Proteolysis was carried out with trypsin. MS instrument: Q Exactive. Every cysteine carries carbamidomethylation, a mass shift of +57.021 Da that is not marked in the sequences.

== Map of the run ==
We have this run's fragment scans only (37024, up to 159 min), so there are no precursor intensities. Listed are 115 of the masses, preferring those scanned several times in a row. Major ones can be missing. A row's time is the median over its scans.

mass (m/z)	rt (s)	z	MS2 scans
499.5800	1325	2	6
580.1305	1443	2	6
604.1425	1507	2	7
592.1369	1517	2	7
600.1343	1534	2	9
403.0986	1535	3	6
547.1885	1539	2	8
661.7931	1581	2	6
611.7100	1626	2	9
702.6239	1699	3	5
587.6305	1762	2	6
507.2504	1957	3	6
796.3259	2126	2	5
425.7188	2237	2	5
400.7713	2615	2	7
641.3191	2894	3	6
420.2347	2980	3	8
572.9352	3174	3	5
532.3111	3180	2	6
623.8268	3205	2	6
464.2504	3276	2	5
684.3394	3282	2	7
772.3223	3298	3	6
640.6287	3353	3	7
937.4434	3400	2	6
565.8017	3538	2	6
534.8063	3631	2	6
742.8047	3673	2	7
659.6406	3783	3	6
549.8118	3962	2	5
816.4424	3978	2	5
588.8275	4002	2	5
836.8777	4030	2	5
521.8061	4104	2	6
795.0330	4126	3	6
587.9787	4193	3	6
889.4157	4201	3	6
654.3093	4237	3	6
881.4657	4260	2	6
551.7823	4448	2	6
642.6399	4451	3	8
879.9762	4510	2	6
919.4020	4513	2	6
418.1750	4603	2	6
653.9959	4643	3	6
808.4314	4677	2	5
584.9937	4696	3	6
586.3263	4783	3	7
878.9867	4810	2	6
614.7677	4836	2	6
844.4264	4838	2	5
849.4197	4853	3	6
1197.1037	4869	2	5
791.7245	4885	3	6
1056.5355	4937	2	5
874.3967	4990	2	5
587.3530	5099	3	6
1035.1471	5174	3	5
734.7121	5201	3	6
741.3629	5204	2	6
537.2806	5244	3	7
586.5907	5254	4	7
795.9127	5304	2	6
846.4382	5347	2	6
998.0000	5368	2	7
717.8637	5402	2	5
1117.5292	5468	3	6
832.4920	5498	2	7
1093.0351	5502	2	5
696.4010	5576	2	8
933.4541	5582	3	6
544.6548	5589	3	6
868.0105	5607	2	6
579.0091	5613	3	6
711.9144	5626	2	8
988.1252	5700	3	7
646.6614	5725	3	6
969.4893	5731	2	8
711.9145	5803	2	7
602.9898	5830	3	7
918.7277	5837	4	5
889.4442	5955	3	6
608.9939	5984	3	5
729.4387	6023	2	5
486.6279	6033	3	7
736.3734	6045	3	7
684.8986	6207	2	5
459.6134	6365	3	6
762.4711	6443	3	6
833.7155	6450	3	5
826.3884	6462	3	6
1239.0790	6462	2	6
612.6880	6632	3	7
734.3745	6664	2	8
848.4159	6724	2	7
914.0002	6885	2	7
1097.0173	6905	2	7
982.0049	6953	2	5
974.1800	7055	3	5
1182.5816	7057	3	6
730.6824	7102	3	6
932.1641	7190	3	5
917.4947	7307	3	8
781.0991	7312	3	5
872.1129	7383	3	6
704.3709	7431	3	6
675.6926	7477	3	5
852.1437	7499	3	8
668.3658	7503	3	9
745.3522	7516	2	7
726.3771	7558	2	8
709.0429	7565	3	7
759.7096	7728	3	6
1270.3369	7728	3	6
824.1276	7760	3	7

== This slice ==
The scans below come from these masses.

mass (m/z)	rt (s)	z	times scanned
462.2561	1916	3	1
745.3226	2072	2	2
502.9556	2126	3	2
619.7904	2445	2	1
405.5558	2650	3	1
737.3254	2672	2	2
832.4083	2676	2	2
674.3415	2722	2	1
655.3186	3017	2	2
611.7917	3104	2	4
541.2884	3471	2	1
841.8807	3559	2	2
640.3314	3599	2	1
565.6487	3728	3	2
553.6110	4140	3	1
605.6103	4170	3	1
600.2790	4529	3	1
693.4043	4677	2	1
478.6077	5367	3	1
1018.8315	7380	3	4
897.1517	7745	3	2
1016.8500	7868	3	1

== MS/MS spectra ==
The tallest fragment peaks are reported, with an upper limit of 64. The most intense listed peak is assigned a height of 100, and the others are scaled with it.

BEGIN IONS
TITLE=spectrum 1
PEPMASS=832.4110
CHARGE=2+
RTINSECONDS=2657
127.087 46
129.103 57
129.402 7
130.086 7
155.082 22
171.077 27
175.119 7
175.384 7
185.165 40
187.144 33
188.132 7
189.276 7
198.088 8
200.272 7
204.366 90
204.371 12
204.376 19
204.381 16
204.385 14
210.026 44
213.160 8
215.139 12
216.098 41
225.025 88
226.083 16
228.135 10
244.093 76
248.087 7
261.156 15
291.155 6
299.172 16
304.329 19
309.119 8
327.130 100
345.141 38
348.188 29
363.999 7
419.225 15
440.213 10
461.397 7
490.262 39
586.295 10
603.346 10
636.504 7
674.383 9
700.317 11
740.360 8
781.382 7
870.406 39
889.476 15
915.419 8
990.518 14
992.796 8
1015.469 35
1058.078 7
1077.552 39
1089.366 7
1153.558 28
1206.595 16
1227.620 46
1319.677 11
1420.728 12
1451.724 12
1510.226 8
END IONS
Peak labels: 129.103 [y1-H2O], 130.086 [y1-NH3], 216.098 [a2], 226.083 [b2-H2O], 244.093 [b2], 261.156 [y2], 327.130 [b3-H2O], 345.141 [b3], 348.188 [y3], 419.225 [y4], 440.213 [b4-H2O], 490.262 [y5], 603.346 [y6], 674.383 [y7], 889.476 [y9], 990.518 [y10], 1077.552 [y11], 1206.595 [y12], 1319.677 [y13], 1420.728 [y14]
Peptide call: NETLESTNTALAASNK 0.99

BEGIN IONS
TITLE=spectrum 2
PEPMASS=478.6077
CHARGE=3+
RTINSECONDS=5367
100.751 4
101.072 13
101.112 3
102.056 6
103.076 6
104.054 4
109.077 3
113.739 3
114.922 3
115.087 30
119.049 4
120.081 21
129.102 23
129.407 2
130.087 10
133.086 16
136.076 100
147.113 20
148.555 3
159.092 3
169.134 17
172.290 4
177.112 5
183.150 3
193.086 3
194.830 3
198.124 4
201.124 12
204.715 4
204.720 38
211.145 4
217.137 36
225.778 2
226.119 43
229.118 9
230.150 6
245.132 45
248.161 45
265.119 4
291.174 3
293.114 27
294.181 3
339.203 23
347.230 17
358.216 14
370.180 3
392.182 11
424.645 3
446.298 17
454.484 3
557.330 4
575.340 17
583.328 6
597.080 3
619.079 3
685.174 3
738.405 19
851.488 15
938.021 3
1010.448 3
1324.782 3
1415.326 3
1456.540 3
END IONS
Peak labels: 101.072 [Imm-Q], 102.056 [Imm-E], 104.054 [Imm-M], 129.102 [y1-H2O], 130.087 [y1-NH3], 136.076 [Imm-Y], 147.113 [y1], 183.150 [int. LP-CO], 198.124 [int. PQ-CO], 201.124 [int. VT], 211.145 [int. LP], 217.137 [a2], 226.119 [int. PQ], 229.118 [int. EV], 230.150 [y2-H2O], 245.132 [b2], 248.161 [y2], 265.119 [int. YE-CO], 293.114 [int. YE], 339.203 [int. LPQ], 347.230 [y3], 358.216 [b3], 392.182 [int. YEV], 446.298 [y4], 557.330 [y5-H2O], 575.340 [y5], 583.328 [b5], 738.405 [y6], 851.488 [y7]
Peptide call: IMLPQLYEVVTK 0.99

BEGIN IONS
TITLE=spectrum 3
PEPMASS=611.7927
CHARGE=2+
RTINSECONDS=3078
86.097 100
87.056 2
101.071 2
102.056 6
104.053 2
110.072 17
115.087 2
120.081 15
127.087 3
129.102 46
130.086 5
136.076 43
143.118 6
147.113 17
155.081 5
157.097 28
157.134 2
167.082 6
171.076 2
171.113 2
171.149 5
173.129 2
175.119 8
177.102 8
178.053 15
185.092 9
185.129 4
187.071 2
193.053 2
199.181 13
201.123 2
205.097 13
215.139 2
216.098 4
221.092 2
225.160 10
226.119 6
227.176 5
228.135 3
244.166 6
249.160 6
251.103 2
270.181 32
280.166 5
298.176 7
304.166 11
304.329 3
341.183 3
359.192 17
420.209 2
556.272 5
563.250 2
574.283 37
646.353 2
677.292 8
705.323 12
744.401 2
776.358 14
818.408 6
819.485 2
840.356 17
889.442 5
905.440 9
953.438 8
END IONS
Peak labels: 86.097 [Imm-L/I], 102.056 [Imm-E], 104.053 [Imm-M], 129.102 [y1-H2O], 130.086 [y1-NH3], 136.076 [Imm-Y], 147.113 [y1], 221.092 [b2], 280.166 [int. PSL-H2O], 298.176 [int. PSL], 420.209 [y4], 556.272 [y6-H2O], 574.283 [y6], 705.323 [y7], 818.408 [y8], 905.440 [y9]
Peptide call: YGPSLMPGGSEK 0.99

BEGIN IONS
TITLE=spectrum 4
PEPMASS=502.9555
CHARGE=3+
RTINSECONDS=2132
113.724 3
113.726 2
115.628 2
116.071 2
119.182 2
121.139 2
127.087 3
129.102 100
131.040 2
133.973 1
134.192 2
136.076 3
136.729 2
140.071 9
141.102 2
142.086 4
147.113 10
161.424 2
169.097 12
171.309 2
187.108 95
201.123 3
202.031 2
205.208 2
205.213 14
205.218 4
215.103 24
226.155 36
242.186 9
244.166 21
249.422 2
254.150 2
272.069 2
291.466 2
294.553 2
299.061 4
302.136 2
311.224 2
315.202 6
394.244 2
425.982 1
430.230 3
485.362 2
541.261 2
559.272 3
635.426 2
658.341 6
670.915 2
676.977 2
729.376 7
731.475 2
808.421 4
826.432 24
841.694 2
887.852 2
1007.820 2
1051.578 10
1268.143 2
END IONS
Peak labels: 129.102 [y1-H2O], 141.102 [int. PA-CO], 147.113 [y1], 169.097 [int. PA], 187.108 [a2], 215.103 [b2], 226.155 [y2-H2O], 242.186 [int. LK], 244.166 [y2], 315.202 [y3], 394.244 [int. PKPA], 430.230 [y4], 541.261 [y5-H2O], 559.272 [y5], 658.341 [y6], 729.376 [y7], 808.421 [y8-H2O], 826.432 [y8], 1051.578 [y10]
Peptide call: DVLKPKPAVEDAPK 0.99

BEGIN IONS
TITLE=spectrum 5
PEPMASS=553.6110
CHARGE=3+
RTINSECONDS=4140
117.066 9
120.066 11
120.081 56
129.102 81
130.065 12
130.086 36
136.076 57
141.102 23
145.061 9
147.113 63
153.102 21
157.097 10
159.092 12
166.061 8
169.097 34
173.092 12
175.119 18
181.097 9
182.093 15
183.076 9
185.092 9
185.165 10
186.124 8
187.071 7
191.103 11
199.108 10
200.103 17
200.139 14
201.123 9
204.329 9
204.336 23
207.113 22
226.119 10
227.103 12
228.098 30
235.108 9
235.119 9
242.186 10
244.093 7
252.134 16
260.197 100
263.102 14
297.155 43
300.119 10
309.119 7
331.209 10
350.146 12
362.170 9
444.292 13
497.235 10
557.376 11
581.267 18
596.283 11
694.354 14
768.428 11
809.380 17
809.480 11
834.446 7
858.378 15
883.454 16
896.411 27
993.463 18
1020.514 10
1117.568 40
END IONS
Peak labels: 117.066 [a2], 120.081 [Imm-F], 129.102 [y1-H2O], 130.086 [y1-NH3], 145.061 [b2], 147.113 [y1], 228.098 [b3-H2O], 242.186 [y2-H2O], 260.197 [y2], 297.155 [int. PAQ], 350.146 [int. PHD], 362.170 [int. DFV], 596.283 [int. PHDFV], 768.428 [y6], 883.454 [y7], 1020.514 [y8], 1117.568 [y9]
Peptide call: GSTPAQPHDFVFDLK 0.99

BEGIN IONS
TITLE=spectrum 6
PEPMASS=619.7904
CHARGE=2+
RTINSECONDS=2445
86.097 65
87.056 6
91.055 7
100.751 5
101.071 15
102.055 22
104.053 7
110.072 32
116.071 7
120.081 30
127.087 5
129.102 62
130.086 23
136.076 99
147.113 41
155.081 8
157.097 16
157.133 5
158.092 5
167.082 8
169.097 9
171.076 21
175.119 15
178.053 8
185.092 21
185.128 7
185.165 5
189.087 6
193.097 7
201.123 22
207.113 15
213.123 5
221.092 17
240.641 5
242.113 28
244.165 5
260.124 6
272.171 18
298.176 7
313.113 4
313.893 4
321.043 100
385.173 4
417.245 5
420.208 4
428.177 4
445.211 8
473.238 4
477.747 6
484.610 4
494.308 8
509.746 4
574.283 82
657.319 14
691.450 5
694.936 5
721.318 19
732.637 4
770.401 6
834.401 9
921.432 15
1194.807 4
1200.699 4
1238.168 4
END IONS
Compared with scan 3, the neutral mass is about 16.00 Da heavier. Shared peaks include that scan's b2, y1, y4 and y6. Shifted by that mass: that scan's y7 to 721.318, y8 to 834.401, y9 to 921.432.
Peak labels: 86.097 [Imm-L/I], 102.055 [Imm-E], 104.053 [Imm-M], 129.102 [y1-H2O], 130.086 [y1-NH3], 136.076 [Imm-Y], 147.113 [y1], 193.097 [a2], 221.092 [b2], 242.113 [int. GPS], 298.176 [int. PSL], 420.208 [y4], 428.177 [int. PGGSE], 445.211 [int. PSLM(ox)], 477.747 [y10-CH4SO^2], 509.746 [y10^2], 574.283 [y6], 657.319 [y7-CH4SO], 721.318 [y7], 770.401 [y8-CH4SO], 834.401 [y8], 921.432 [y9]
Peptide call: YGPSLM(ox)PGGSEK 0.99

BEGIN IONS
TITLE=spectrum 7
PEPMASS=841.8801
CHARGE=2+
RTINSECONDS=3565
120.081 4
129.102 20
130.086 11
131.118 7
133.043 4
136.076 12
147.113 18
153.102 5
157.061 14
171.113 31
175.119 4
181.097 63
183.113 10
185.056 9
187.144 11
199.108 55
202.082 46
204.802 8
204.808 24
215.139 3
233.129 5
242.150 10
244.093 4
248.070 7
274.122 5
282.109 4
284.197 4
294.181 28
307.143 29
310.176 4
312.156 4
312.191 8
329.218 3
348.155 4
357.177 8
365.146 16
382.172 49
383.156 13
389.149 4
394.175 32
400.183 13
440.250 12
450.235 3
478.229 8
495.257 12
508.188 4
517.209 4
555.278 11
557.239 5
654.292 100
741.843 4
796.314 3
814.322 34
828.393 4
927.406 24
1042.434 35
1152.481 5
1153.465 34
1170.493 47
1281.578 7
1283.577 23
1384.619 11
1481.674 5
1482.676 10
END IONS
Peak labels: 129.102 [y1-H2O], 130.086 [y1-NH3], 133.043 [Imm-C(cam)], 136.076 [Imm-Y], 147.113 [y1], 171.113 [int. PT-CO], 181.097 [int. PT-H2O], 185.056 [b2-NH3], 187.144 [int. TI-CO], 199.108 [int. PT], 202.082 [b2], 215.139 [int. TI], 242.150 [int. IQ], 244.093 [int. QD], 248.070 [int. SC], 274.122 [int. LC], 282.109 [b3-NH3], 294.181 [int. PTI-H2O], 307.143 [y2], 312.191 [int. PTI], 348.155 [int. PYS], 357.177 [int. IQD], 382.172 [b4-H2O], 383.156 [b4-NH3], 389.149 [int. DLC], 394.175 [y3], 400.183 [b4], 440.250 [int. PTIQ], 495.257 [b5-H2O], 508.188 [int. CPYS], 517.209 [int. QDLC], 555.278 [int. PTIQD], 557.239 [y4], 654.292 [y5], 796.314 [y6-H2O], 814.322 [y6], 927.406 [y7], 1042.434 [y8], 1152.481 [y9-H2O], 1153.465 [y9-NH3], 1170.493 [y9], 1283.577 [y10], 1384.619 [y11], 1481.674 [y12]
Peptide call: SNPTIQDLCPYSCK 0.99

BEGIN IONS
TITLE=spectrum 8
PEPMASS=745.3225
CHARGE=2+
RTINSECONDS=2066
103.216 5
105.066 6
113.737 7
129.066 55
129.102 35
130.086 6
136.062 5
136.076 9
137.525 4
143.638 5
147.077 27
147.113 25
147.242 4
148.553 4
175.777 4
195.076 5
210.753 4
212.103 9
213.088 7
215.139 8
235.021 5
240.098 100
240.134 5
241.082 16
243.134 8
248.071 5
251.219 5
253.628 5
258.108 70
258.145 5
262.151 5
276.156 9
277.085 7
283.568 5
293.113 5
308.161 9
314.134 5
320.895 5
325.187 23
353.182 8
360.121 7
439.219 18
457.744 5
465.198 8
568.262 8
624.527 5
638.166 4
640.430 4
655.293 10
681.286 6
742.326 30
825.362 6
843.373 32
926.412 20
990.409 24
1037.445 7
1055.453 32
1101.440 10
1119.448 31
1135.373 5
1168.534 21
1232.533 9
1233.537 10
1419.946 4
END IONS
Peak labels: 129.102 [y1-H2O], 130.086 [y1-NH3], 136.076 [Imm-Y], 147.113 [y1], 215.139 [int. IE-CO], 240.098 [b2-H2O], 241.082 [b2-NH3], 243.134 [int. IE], 258.108 [b2], 258.145 [y2-H2O], 276.156 [y2], 277.085 [int. EM(ox)], 293.113 [int. EY], 353.182 [b3-H2O], 439.219 [y3], 568.262 [y4], 655.293 [y5], 742.326 [y6], 825.362 [y7-H2O], 843.373 [y7], 926.412 [y8-CH4SO], 990.409 [y8], 1055.453 [y9-CH4SO], 1101.440 [y9-H2O], 1119.448 [y9], 1168.534 [y10-CH4SO], 1232.533 [y10], 1233.537 [y10 M+1]
Peptide call: EQIEM(ox)TSSEYEK 0.99

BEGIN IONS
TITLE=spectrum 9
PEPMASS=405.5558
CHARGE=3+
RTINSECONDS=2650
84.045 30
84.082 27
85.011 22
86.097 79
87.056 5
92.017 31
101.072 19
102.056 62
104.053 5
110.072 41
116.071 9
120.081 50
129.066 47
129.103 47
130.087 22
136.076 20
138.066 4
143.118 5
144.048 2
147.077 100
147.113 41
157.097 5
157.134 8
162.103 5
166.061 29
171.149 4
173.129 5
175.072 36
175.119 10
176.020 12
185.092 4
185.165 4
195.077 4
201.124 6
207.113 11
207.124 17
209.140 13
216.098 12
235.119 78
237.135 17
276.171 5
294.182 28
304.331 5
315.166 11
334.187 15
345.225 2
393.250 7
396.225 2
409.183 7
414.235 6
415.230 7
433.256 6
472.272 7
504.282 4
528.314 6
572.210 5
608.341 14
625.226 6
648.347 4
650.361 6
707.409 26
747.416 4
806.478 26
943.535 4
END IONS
Peak labels: 84.045 [Imm-Q-NH3], 84.082 [Imm-K-NH3], 101.072 [Imm-Q], 110.072 [Imm-H], 120.081 [Imm-F], 129.103 [y1-H2O], 130.087 [y1-NH3], 147.077 [a2], 147.113 [y1], 175.072 [b2], 276.171 [y2-H2O], 294.182 [y2], 315.166 [int. VSQ], 334.187 [int. PHV], 393.250 [y3], 409.183 [b4], 414.235 [int. VVSQ], 433.256 [int. PHVV], 472.272 [y8^2], 504.282 [y4-NH3], 608.341 [y5], 648.347 [int. PHVVSQ], 707.409 [y6], 806.478 [y7], 943.535 [y8]
Peptide call: SSPHVVSQVFK 0.99

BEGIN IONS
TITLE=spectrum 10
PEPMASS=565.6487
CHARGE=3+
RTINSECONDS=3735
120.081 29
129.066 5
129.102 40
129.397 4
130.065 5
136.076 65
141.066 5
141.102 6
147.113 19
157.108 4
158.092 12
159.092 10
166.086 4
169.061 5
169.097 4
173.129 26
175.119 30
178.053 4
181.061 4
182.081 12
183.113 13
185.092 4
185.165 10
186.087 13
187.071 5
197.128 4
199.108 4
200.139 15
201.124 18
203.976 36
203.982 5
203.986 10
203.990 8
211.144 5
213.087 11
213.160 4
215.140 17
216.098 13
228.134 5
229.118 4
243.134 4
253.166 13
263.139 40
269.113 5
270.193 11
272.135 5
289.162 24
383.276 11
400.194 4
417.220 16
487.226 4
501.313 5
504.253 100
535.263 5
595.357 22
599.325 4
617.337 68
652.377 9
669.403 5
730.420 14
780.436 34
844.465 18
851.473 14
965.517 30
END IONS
Peak labels: 157.108 [y1-H2O], 158.092 [y1-NH3], 173.129 [int. LS-CO], 175.119 [y1], 183.113 [int. LS-H2O], 185.092 [int. PD-CO], 186.087 [int. GQ], 200.139 [int. NL-CO], 201.124 [int. LS], 211.144 [int. LP], 213.087 [int. PD], 216.098 [int. SQ], 228.134 [int. NL], 253.166 [b2-NH3], 270.193 [b2], 272.135 [y3-NH3], 289.162 [y3], 383.276 [b3], 400.194 [y4-NH3], 417.220 [y4], 487.226 [y5-NH3], 504.253 [y5], 595.357 [b5], 599.325 [y6-H2O], 617.337 [y6], 652.377 [b6], 730.420 [y7], 780.436 [b7], 844.465 [y8], 851.473 [b8], 965.517 [b9]
Peptide call: LRLPDGQANLLSQGGR 0.99

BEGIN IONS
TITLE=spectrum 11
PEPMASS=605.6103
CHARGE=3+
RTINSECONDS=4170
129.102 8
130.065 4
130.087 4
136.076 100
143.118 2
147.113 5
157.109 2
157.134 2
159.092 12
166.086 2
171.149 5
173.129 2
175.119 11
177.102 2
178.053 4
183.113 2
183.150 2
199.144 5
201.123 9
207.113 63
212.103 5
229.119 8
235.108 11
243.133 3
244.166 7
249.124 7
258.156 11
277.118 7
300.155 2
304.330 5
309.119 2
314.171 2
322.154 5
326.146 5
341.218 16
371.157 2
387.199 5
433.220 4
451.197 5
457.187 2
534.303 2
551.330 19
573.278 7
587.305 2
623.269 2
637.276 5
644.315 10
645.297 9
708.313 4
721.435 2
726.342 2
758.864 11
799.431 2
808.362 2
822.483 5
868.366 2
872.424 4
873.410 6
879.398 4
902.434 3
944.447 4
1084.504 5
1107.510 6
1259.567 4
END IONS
Peak labels: 136.076 [Imm-Y], 157.109 [y1-H2O], 159.092 [Imm-W], 175.119 [y1], 201.123 [int. DI-CO], 207.113 [a2], 229.119 [int. DI], 235.108 [b2], 249.124 [int. FE-CO], 258.156 [y2-CH4SO], 277.118 [int. FE], 300.155 [int. IDA], 322.154 [y2], 387.199 [y3-CH4SO], 433.220 [int. FER], 451.197 [y3], 573.278 [y4-CH4SO], 637.276 [y4], 644.315 [y5-CH4SO], 708.313 [y5], 872.424 [y7-CH4SO], 879.398 [b7], 1084.504 [y9-CH4SO], 1107.510 [b9]
Peptide call: AYFERPDIDAWEM(ox)R 0.99

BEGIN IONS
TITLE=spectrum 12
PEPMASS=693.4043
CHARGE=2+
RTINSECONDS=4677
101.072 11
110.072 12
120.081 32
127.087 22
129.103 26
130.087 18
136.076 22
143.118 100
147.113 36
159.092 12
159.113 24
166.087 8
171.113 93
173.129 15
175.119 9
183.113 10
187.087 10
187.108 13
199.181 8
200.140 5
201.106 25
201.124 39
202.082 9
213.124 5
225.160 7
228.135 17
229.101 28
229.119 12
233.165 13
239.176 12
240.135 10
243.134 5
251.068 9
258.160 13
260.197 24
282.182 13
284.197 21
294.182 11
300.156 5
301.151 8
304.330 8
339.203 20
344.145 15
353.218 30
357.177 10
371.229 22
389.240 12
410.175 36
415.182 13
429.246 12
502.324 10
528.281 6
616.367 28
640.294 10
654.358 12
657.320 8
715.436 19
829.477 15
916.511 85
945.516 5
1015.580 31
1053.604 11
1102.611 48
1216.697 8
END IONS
Peak labels: no assignments
Peptide call: unassigned

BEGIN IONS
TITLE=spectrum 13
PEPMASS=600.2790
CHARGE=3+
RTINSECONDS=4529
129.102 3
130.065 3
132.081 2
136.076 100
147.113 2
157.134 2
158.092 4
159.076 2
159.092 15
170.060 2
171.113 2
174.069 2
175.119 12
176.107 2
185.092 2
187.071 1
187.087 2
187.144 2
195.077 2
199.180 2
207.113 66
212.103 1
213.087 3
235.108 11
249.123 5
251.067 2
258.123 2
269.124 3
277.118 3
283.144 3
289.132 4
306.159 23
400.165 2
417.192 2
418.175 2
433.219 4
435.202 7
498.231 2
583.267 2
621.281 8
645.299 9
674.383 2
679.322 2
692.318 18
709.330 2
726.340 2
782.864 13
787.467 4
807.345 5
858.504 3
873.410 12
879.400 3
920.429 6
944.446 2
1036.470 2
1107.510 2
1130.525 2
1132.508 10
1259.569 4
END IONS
Against scan 11, the neutral mass is about 15.99 Da lighter. Recurring here: that scan's b2, b7, b9 and y1. Shifted by that mass: that scan's y2 to 306.159, y3 to 435.202, y4 to 621.281, y5 to 692.318.
Peak labels: 136.076 [Imm-Y], 158.092 [y1-NH3], 159.076 [int. DA-CO], 159.092 [Imm-W], 175.119 [y1], 185.092 [int. PD-CO], 187.071 [int. DA], 207.113 [a2], 213.087 [int. PD], 235.108 [b2], 249.123 [int. FE-CO], 258.123 [int. AW], 277.118 [int. FE], 289.132 [y2-NH3], 306.159 [y2], 417.192 [y3-H2O], 418.175 [y3-NH3], 433.219 [int. FER], 435.202 [y3], 498.231 [int. ERPD], 621.281 [y4], 692.318 [y5], 709.330 [y11^2], 782.864 [y12^2], 807.345 [y6], 879.400 [b7], 920.429 [y7], 1107.510 [b9], 1132.508 [y9]
Peptide call: AYFERPDIDAWEMR 0.99

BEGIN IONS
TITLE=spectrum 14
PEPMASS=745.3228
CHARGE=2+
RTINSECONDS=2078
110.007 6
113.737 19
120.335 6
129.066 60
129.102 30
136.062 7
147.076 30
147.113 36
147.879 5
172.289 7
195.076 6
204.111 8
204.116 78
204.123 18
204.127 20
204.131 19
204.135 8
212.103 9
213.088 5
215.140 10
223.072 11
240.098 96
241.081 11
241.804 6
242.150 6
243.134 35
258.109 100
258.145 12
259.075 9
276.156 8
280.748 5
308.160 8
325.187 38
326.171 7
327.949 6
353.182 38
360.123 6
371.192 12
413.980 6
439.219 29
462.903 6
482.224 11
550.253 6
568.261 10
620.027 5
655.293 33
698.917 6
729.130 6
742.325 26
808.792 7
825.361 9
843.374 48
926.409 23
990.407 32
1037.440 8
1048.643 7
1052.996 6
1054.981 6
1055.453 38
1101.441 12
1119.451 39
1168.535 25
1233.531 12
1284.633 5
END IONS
The same precursor as scan 8 and at about the same time. Shared peaks include that scan's y2, y3, y4, y5, y6, y7, y8 and y9.
Peak labels: 129.102 [y1-H2O], 147.113 [y1], 215.140 [int. IE-CO], 240.098 [b2-H2O], 241.081 [b2-NH3], 242.150 [int. QI], 243.134 [int. IE], 258.109 [b2], 258.145 [y2-H2O], 276.156 [y2], 353.182 [b3-H2O], 371.192 [b3], 439.219 [y3], 482.224 [b4-H2O], 550.253 [y4-H2O], 568.261 [y4], 655.293 [y5], 742.325 [y6], 825.361 [y7-H2O], 843.374 [y7], 926.409 [y8-CH4SO], 990.407 [y8], 1055.453 [y9-CH4SO], 1101.441 [y9-H2O], 1119.451 [y9], 1168.535 [y10-CH4SO]
Peptide call: EQIEM(ox)TSSEYEK 0.99

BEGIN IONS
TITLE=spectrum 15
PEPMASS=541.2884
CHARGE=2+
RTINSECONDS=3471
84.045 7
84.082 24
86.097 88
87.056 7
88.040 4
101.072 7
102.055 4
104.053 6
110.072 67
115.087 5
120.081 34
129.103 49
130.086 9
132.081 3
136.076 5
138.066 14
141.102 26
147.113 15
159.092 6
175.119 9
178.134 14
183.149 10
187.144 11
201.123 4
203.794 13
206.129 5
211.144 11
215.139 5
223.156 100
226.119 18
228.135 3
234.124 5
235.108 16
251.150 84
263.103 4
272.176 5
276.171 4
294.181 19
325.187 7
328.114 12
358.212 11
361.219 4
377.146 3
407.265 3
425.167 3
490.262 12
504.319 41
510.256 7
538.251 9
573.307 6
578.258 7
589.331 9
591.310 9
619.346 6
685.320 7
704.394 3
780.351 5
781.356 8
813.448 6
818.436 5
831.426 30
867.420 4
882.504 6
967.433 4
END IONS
Peak labels: 84.082 [Imm-K-NH3], 86.097 [Imm-L/I], 88.040 [Imm-D], 110.072 [Imm-H], 120.081 [Imm-F], 129.103 [y1-H2O], 130.086 [y1-NH3], 147.113 [y1], 183.149 [int. LP-CO], 211.144 [int. LP], 223.156 [a2], 251.150 [b2], 276.171 [y2-H2O], 294.181 [y2], 328.114 [int. PDD], 358.212 [int. PLF], 407.265 [y3], 425.167 [int. PDDP], 504.319 [y4], 538.251 [int. PDDPL], 578.258 [b5], 619.346 [y5], 685.320 [int. PDDPLF], 831.426 [y7]
Peptide call: HLPDDPLFK 0.99

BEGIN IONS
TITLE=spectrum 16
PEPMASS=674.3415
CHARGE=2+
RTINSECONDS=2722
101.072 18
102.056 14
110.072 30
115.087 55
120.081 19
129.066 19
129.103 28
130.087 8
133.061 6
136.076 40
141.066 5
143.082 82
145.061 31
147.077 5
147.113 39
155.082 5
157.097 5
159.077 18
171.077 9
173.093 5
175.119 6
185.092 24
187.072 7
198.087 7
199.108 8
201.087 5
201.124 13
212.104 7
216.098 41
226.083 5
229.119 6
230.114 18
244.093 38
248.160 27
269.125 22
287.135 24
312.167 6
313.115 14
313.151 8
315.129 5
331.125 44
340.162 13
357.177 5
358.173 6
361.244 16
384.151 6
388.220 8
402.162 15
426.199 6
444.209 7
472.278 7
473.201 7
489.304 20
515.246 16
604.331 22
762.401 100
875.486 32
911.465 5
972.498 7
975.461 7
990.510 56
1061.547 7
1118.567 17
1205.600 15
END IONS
Peak labels: 101.072 [Imm-Q], 115.087 [a2], 129.066 [int. GA], 129.103 [y1-H2O], 130.087 [y1-NH3], 141.066 [int. AS-H2O], 143.082 [b2], 145.061 [int. SG], 147.113 [y1], 159.077 [int. AS], 187.072 [int. AD], 198.087 [int. ASG-H2O], 201.124 [int. LS], 212.104 [b3-H2O], 216.098 [int. ASG], 229.119 [int. DL], 230.114 [b3], 244.093 [int. DQ], 248.160 [y2], 269.125 [b4-H2O], 287.135 [b4], 315.129 [int. ADQ], 331.125 [int. SGAD], 340.162 [b5-H2O], 357.177 [int. DQL], 358.173 [b5], 361.244 [y3], 402.162 [int. SADQ], 472.278 [y4-NH3], 473.201 [b6], 489.304 [y4], 604.331 [y5], 762.401 [y7], 875.486 [y8], 972.498 [y9-H2O], 990.510 [y9], 1061.547 [y10], 1118.567 [y11], 1205.600 [y12]
Peptide call: AASGADLSADQLTK 0.99

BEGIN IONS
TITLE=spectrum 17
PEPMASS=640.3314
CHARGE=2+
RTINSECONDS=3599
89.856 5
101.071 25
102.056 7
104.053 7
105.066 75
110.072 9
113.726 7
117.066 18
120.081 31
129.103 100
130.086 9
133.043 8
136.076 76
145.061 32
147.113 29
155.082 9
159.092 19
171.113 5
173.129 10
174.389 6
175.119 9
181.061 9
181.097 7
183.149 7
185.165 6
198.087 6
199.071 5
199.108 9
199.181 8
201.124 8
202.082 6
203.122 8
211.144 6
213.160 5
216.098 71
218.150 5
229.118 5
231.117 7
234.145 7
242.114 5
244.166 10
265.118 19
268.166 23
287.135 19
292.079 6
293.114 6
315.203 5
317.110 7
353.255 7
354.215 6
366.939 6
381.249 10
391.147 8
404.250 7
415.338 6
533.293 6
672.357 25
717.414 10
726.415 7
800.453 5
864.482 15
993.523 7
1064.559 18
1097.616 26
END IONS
Peak labels: 101.071 [Imm-Q], 102.056 [Imm-E], 120.081 [Imm-F], 129.103 [y1-H2O], 130.086 [y1-NH3], 147.113 [y1], 198.087 [b2-H2O], 199.071 [b2-NH3], 216.098 [b2], 234.145 [y2], 287.135 [b3], 315.203 [y3-H2O], 404.250 [y4], 533.293 [y5], 717.414 [y7], 864.482 [y8], 993.523 [y9], 1064.559 [y10]
Peptide call: SQAEFAIEAVSK 0.99

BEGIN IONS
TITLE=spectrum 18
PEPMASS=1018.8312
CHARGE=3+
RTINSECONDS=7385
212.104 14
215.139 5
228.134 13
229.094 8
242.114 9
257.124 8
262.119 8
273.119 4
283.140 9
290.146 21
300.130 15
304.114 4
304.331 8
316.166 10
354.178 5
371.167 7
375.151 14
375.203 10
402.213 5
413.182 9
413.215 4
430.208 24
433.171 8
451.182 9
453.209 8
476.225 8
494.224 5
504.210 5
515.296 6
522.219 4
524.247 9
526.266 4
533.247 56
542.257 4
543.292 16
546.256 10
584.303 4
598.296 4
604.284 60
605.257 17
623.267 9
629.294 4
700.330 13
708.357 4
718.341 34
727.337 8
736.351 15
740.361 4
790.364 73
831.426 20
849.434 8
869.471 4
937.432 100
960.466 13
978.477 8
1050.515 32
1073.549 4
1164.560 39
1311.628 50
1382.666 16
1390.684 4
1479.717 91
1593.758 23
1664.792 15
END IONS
Peak labels: 212.104 [int. NP], 215.139 [int. TL], 228.134 [int. LN], 229.094 [int. NN], 242.114 [b3-H2O], 257.124 [int. NAA], 262.119 [int. FN], 273.119 [y2-NH3], 283.140 [int. ANP], 290.146 [y2], 300.130 [int. NNA], 304.114 [int. TSD], 316.166 [int. PAF], 354.178 [int. AANP], 371.167 [int. NNAA], 375.151 [b4], 375.203 [int. FNL], 413.215 [int. LNNA], 430.208 [int. NPAF], 451.182 [int. TSDF], 476.225 [y3], 494.224 [a5], 504.210 [b5-H2O], 522.219 [b5], 533.247 [y4], 543.292 [int. PAFNL], 604.284 [y5], 605.257 [b6-H2O], 623.267 [b6], 708.357 [a7], 718.341 [b7-H2O], 736.351 [b7], 740.361 [y12^2], 790.364 [y6], 831.426 [b8-H2O], 849.434 [b8], 937.432 [y7], 960.466 [b9-H2O], 978.477 [b9], 1050.515 [y8], 1073.549 [b10-H2O], 1164.560 [y9], 1311.628 [y10], 1382.666 [y11], 1390.684 [b13], 1479.717 [y12], 1593.758 [y13], 1664.792 [y14]
Peptide call: ATSDFTLLELNNAANPAFNLFWAGWDR 0.99

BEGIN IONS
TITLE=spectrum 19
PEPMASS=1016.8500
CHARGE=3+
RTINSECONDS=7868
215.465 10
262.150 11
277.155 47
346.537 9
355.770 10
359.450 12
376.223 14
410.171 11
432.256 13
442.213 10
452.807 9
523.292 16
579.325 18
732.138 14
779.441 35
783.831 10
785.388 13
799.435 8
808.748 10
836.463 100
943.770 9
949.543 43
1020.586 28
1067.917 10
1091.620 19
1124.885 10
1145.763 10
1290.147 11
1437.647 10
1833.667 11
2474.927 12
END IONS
Peak labels: 262.150 [y2], 277.155 [b2], 376.223 [b3], 410.171 [int. FFD], 432.256 [y4], 523.292 [b4], 579.325 [y5], 779.441 [y7], 785.388 [b6], 836.463 [y8], 949.543 [y9], 1020.586 [y10], 1091.620 [y11]
Peptide call: YLVFFDPLDGSSNIDCLAAIGSIFGISR with an M+1 precursor 0.90

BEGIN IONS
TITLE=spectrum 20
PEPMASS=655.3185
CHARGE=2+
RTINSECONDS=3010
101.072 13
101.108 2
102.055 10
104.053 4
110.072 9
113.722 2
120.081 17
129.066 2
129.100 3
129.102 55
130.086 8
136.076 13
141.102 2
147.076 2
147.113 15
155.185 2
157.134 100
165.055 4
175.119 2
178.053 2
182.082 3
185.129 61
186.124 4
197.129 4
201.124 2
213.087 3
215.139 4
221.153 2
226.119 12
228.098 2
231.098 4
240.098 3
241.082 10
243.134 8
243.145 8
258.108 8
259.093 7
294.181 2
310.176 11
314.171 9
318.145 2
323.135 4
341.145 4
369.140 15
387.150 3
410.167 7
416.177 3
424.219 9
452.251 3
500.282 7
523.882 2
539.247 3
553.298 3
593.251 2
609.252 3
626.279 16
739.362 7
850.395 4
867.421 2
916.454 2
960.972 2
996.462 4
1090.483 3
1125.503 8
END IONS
Peak labels: 101.072 [Imm-Q], 101.108 [Imm-K], 102.055 [Imm-E], 136.076 [Imm-Y], 157.134 [a2], 182.082 [y1], 185.129 [b2], 201.124 [int. LS], 215.139 [int. LE-CO], 231.098 [int. EE-CO], 240.098 [int. EQ-H2O], 241.082 [int. EE-H2O], 243.134 [int. LE], 243.145 [int. NK], 258.108 [int. EQ], 259.093 [int. EE], 310.176 [y2], 314.171 [b3], 369.140 [int. EEQ-H2O], 387.150 [int. EEQ], 424.219 [y3], 539.247 [y4], 609.252 [y5-NH3], 626.279 [y5], 739.362 [y6], 850.395 [y7-NH3], 867.421 [y7], 996.462 [y8], 1125.503 [y9]
Peptide call: ALEEQLSDNKY 0.99

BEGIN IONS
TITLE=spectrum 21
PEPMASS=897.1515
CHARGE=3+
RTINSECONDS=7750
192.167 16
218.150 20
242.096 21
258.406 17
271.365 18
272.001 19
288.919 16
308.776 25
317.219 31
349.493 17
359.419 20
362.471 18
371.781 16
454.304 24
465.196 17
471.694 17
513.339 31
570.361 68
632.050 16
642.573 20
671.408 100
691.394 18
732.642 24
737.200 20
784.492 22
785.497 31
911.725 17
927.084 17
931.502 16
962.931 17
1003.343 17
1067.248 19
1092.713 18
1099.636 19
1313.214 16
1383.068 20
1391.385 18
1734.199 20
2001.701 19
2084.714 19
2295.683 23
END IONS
Peak labels: 218.150 [y2], 317.219 [y3], 454.304 [b5], 513.339 [y5], 570.361 [y6], 671.408 [y7], 784.492 [y8], 1099.636 [y11]
Peptide call: IGVAIGEYVLDLSEMSDLLTGPVVAK 0.40

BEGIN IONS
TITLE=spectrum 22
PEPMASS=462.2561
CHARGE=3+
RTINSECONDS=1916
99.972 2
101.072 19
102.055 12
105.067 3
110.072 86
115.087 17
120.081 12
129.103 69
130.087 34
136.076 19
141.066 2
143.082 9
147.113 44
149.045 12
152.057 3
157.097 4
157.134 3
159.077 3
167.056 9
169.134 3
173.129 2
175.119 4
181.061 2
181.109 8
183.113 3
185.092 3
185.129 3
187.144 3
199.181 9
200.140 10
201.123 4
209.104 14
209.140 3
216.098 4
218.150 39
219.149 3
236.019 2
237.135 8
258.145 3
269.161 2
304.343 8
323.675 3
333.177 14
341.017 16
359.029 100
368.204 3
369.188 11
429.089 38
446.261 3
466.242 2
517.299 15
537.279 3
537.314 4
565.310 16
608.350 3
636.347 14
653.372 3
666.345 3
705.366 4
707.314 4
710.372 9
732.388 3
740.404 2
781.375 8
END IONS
Peak labels: 101.072 [a1], 129.103 [y1-H2O], 130.087 [y1-NH3], 147.113 [y1], 200.140 [y2-H2O], 201.123 [y2-NH3], 218.150 [y2], 258.145 [int. VAS], 333.177 [y3], 368.204 [b3-H2O], 369.188 [b3-NH3], 446.261 [y4], 466.242 [b4-NH3], 517.299 [y5], 565.310 [b5-NH3], 636.347 [b6-NH3], 653.372 [b6], 732.388 [y7], 740.404 [b7]
Peptide call: QTRPVASQALDAK 0.99

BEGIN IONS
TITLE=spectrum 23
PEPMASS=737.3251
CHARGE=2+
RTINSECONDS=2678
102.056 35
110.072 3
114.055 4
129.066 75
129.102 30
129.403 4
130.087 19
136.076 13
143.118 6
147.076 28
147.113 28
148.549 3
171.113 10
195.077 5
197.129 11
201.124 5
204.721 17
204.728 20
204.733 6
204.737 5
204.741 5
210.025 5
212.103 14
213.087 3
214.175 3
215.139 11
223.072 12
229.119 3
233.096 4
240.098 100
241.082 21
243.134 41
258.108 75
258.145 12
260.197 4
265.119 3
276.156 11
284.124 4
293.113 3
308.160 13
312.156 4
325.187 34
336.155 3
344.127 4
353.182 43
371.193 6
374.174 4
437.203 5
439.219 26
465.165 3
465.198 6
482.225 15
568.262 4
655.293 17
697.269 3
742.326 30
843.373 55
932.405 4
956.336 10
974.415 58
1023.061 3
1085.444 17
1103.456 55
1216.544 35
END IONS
Against scan 8, this peptide measures about 15.99 Da lighter. Recurring here: scan 8's b2, y1, y2, y3, y4, y5, y6 and y7. Moved by the same mass: that scan's y8 to 974.415, y9 to 1103.456, y10 to 1216.544.
Peak labels: 102.056 [a1], 129.102 [y1-H2O], 130.087 [y1-NH3], 136.076 [Imm-Y], 147.113 [y1], 215.139 [int. IE-CO], 233.096 [int. MT], 240.098 [b2-H2O], 241.082 [b2-NH3], 243.134 [int. IE], 258.108 [b2], 258.145 [y2-H2O], 265.119 [int. EY-CO], 276.156 [y2], 293.113 [int. EY], 353.182 [b3-H2O], 371.193 [b3], 374.174 [int. IEM], 439.219 [y3], 482.225 [b4-H2O], 568.262 [y4], 655.293 [y5], 742.326 [y6], 843.373 [y7], 974.415 [y8], 1085.444 [y9-H2O], 1103.456 [y9], 1216.544 [y10]
Peptide call: EQIEMTSSEYEK 0.99

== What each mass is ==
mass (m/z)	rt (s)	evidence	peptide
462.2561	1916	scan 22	QTRPVASQALDAK
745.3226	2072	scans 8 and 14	EQIEM(ox)TSSEYEK
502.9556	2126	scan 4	DVLKPKPAVEDAPK
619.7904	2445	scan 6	YGPSLM(ox)PGGSEK
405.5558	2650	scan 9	SSPHVVSQVFK
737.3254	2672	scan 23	EQIEMTSSEYEK
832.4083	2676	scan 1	NETLESTNTALAASNK
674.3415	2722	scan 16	AASGADLSADQLTK
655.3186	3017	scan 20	ALEEQLSDNKY
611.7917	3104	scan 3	YGPSLMPGGSEK
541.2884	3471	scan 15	HLPDDPLFK
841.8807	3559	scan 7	SNPTIQDLCPYSCK
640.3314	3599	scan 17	SQAEFAIEAVSK
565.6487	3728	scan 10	LRLPDGQANLLSQGGR
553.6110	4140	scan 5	GSTPAQPHDFVFDLK
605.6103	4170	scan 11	AYFERPDIDAWEM(ox)R
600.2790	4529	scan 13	AYFERPDIDAWEMR
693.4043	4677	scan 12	no label
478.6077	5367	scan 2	IMLPQLYEVVTK
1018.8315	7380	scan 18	ATSDFTLLELNNAANPAFNLFWAGWDR
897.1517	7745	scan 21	IGVAIGEYVLDLSEMSDLLTGPVVAK (only a guess)
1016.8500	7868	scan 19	YLVFFDPLDGSSNIDCLAAIGSIFGISR with an M+1 precursor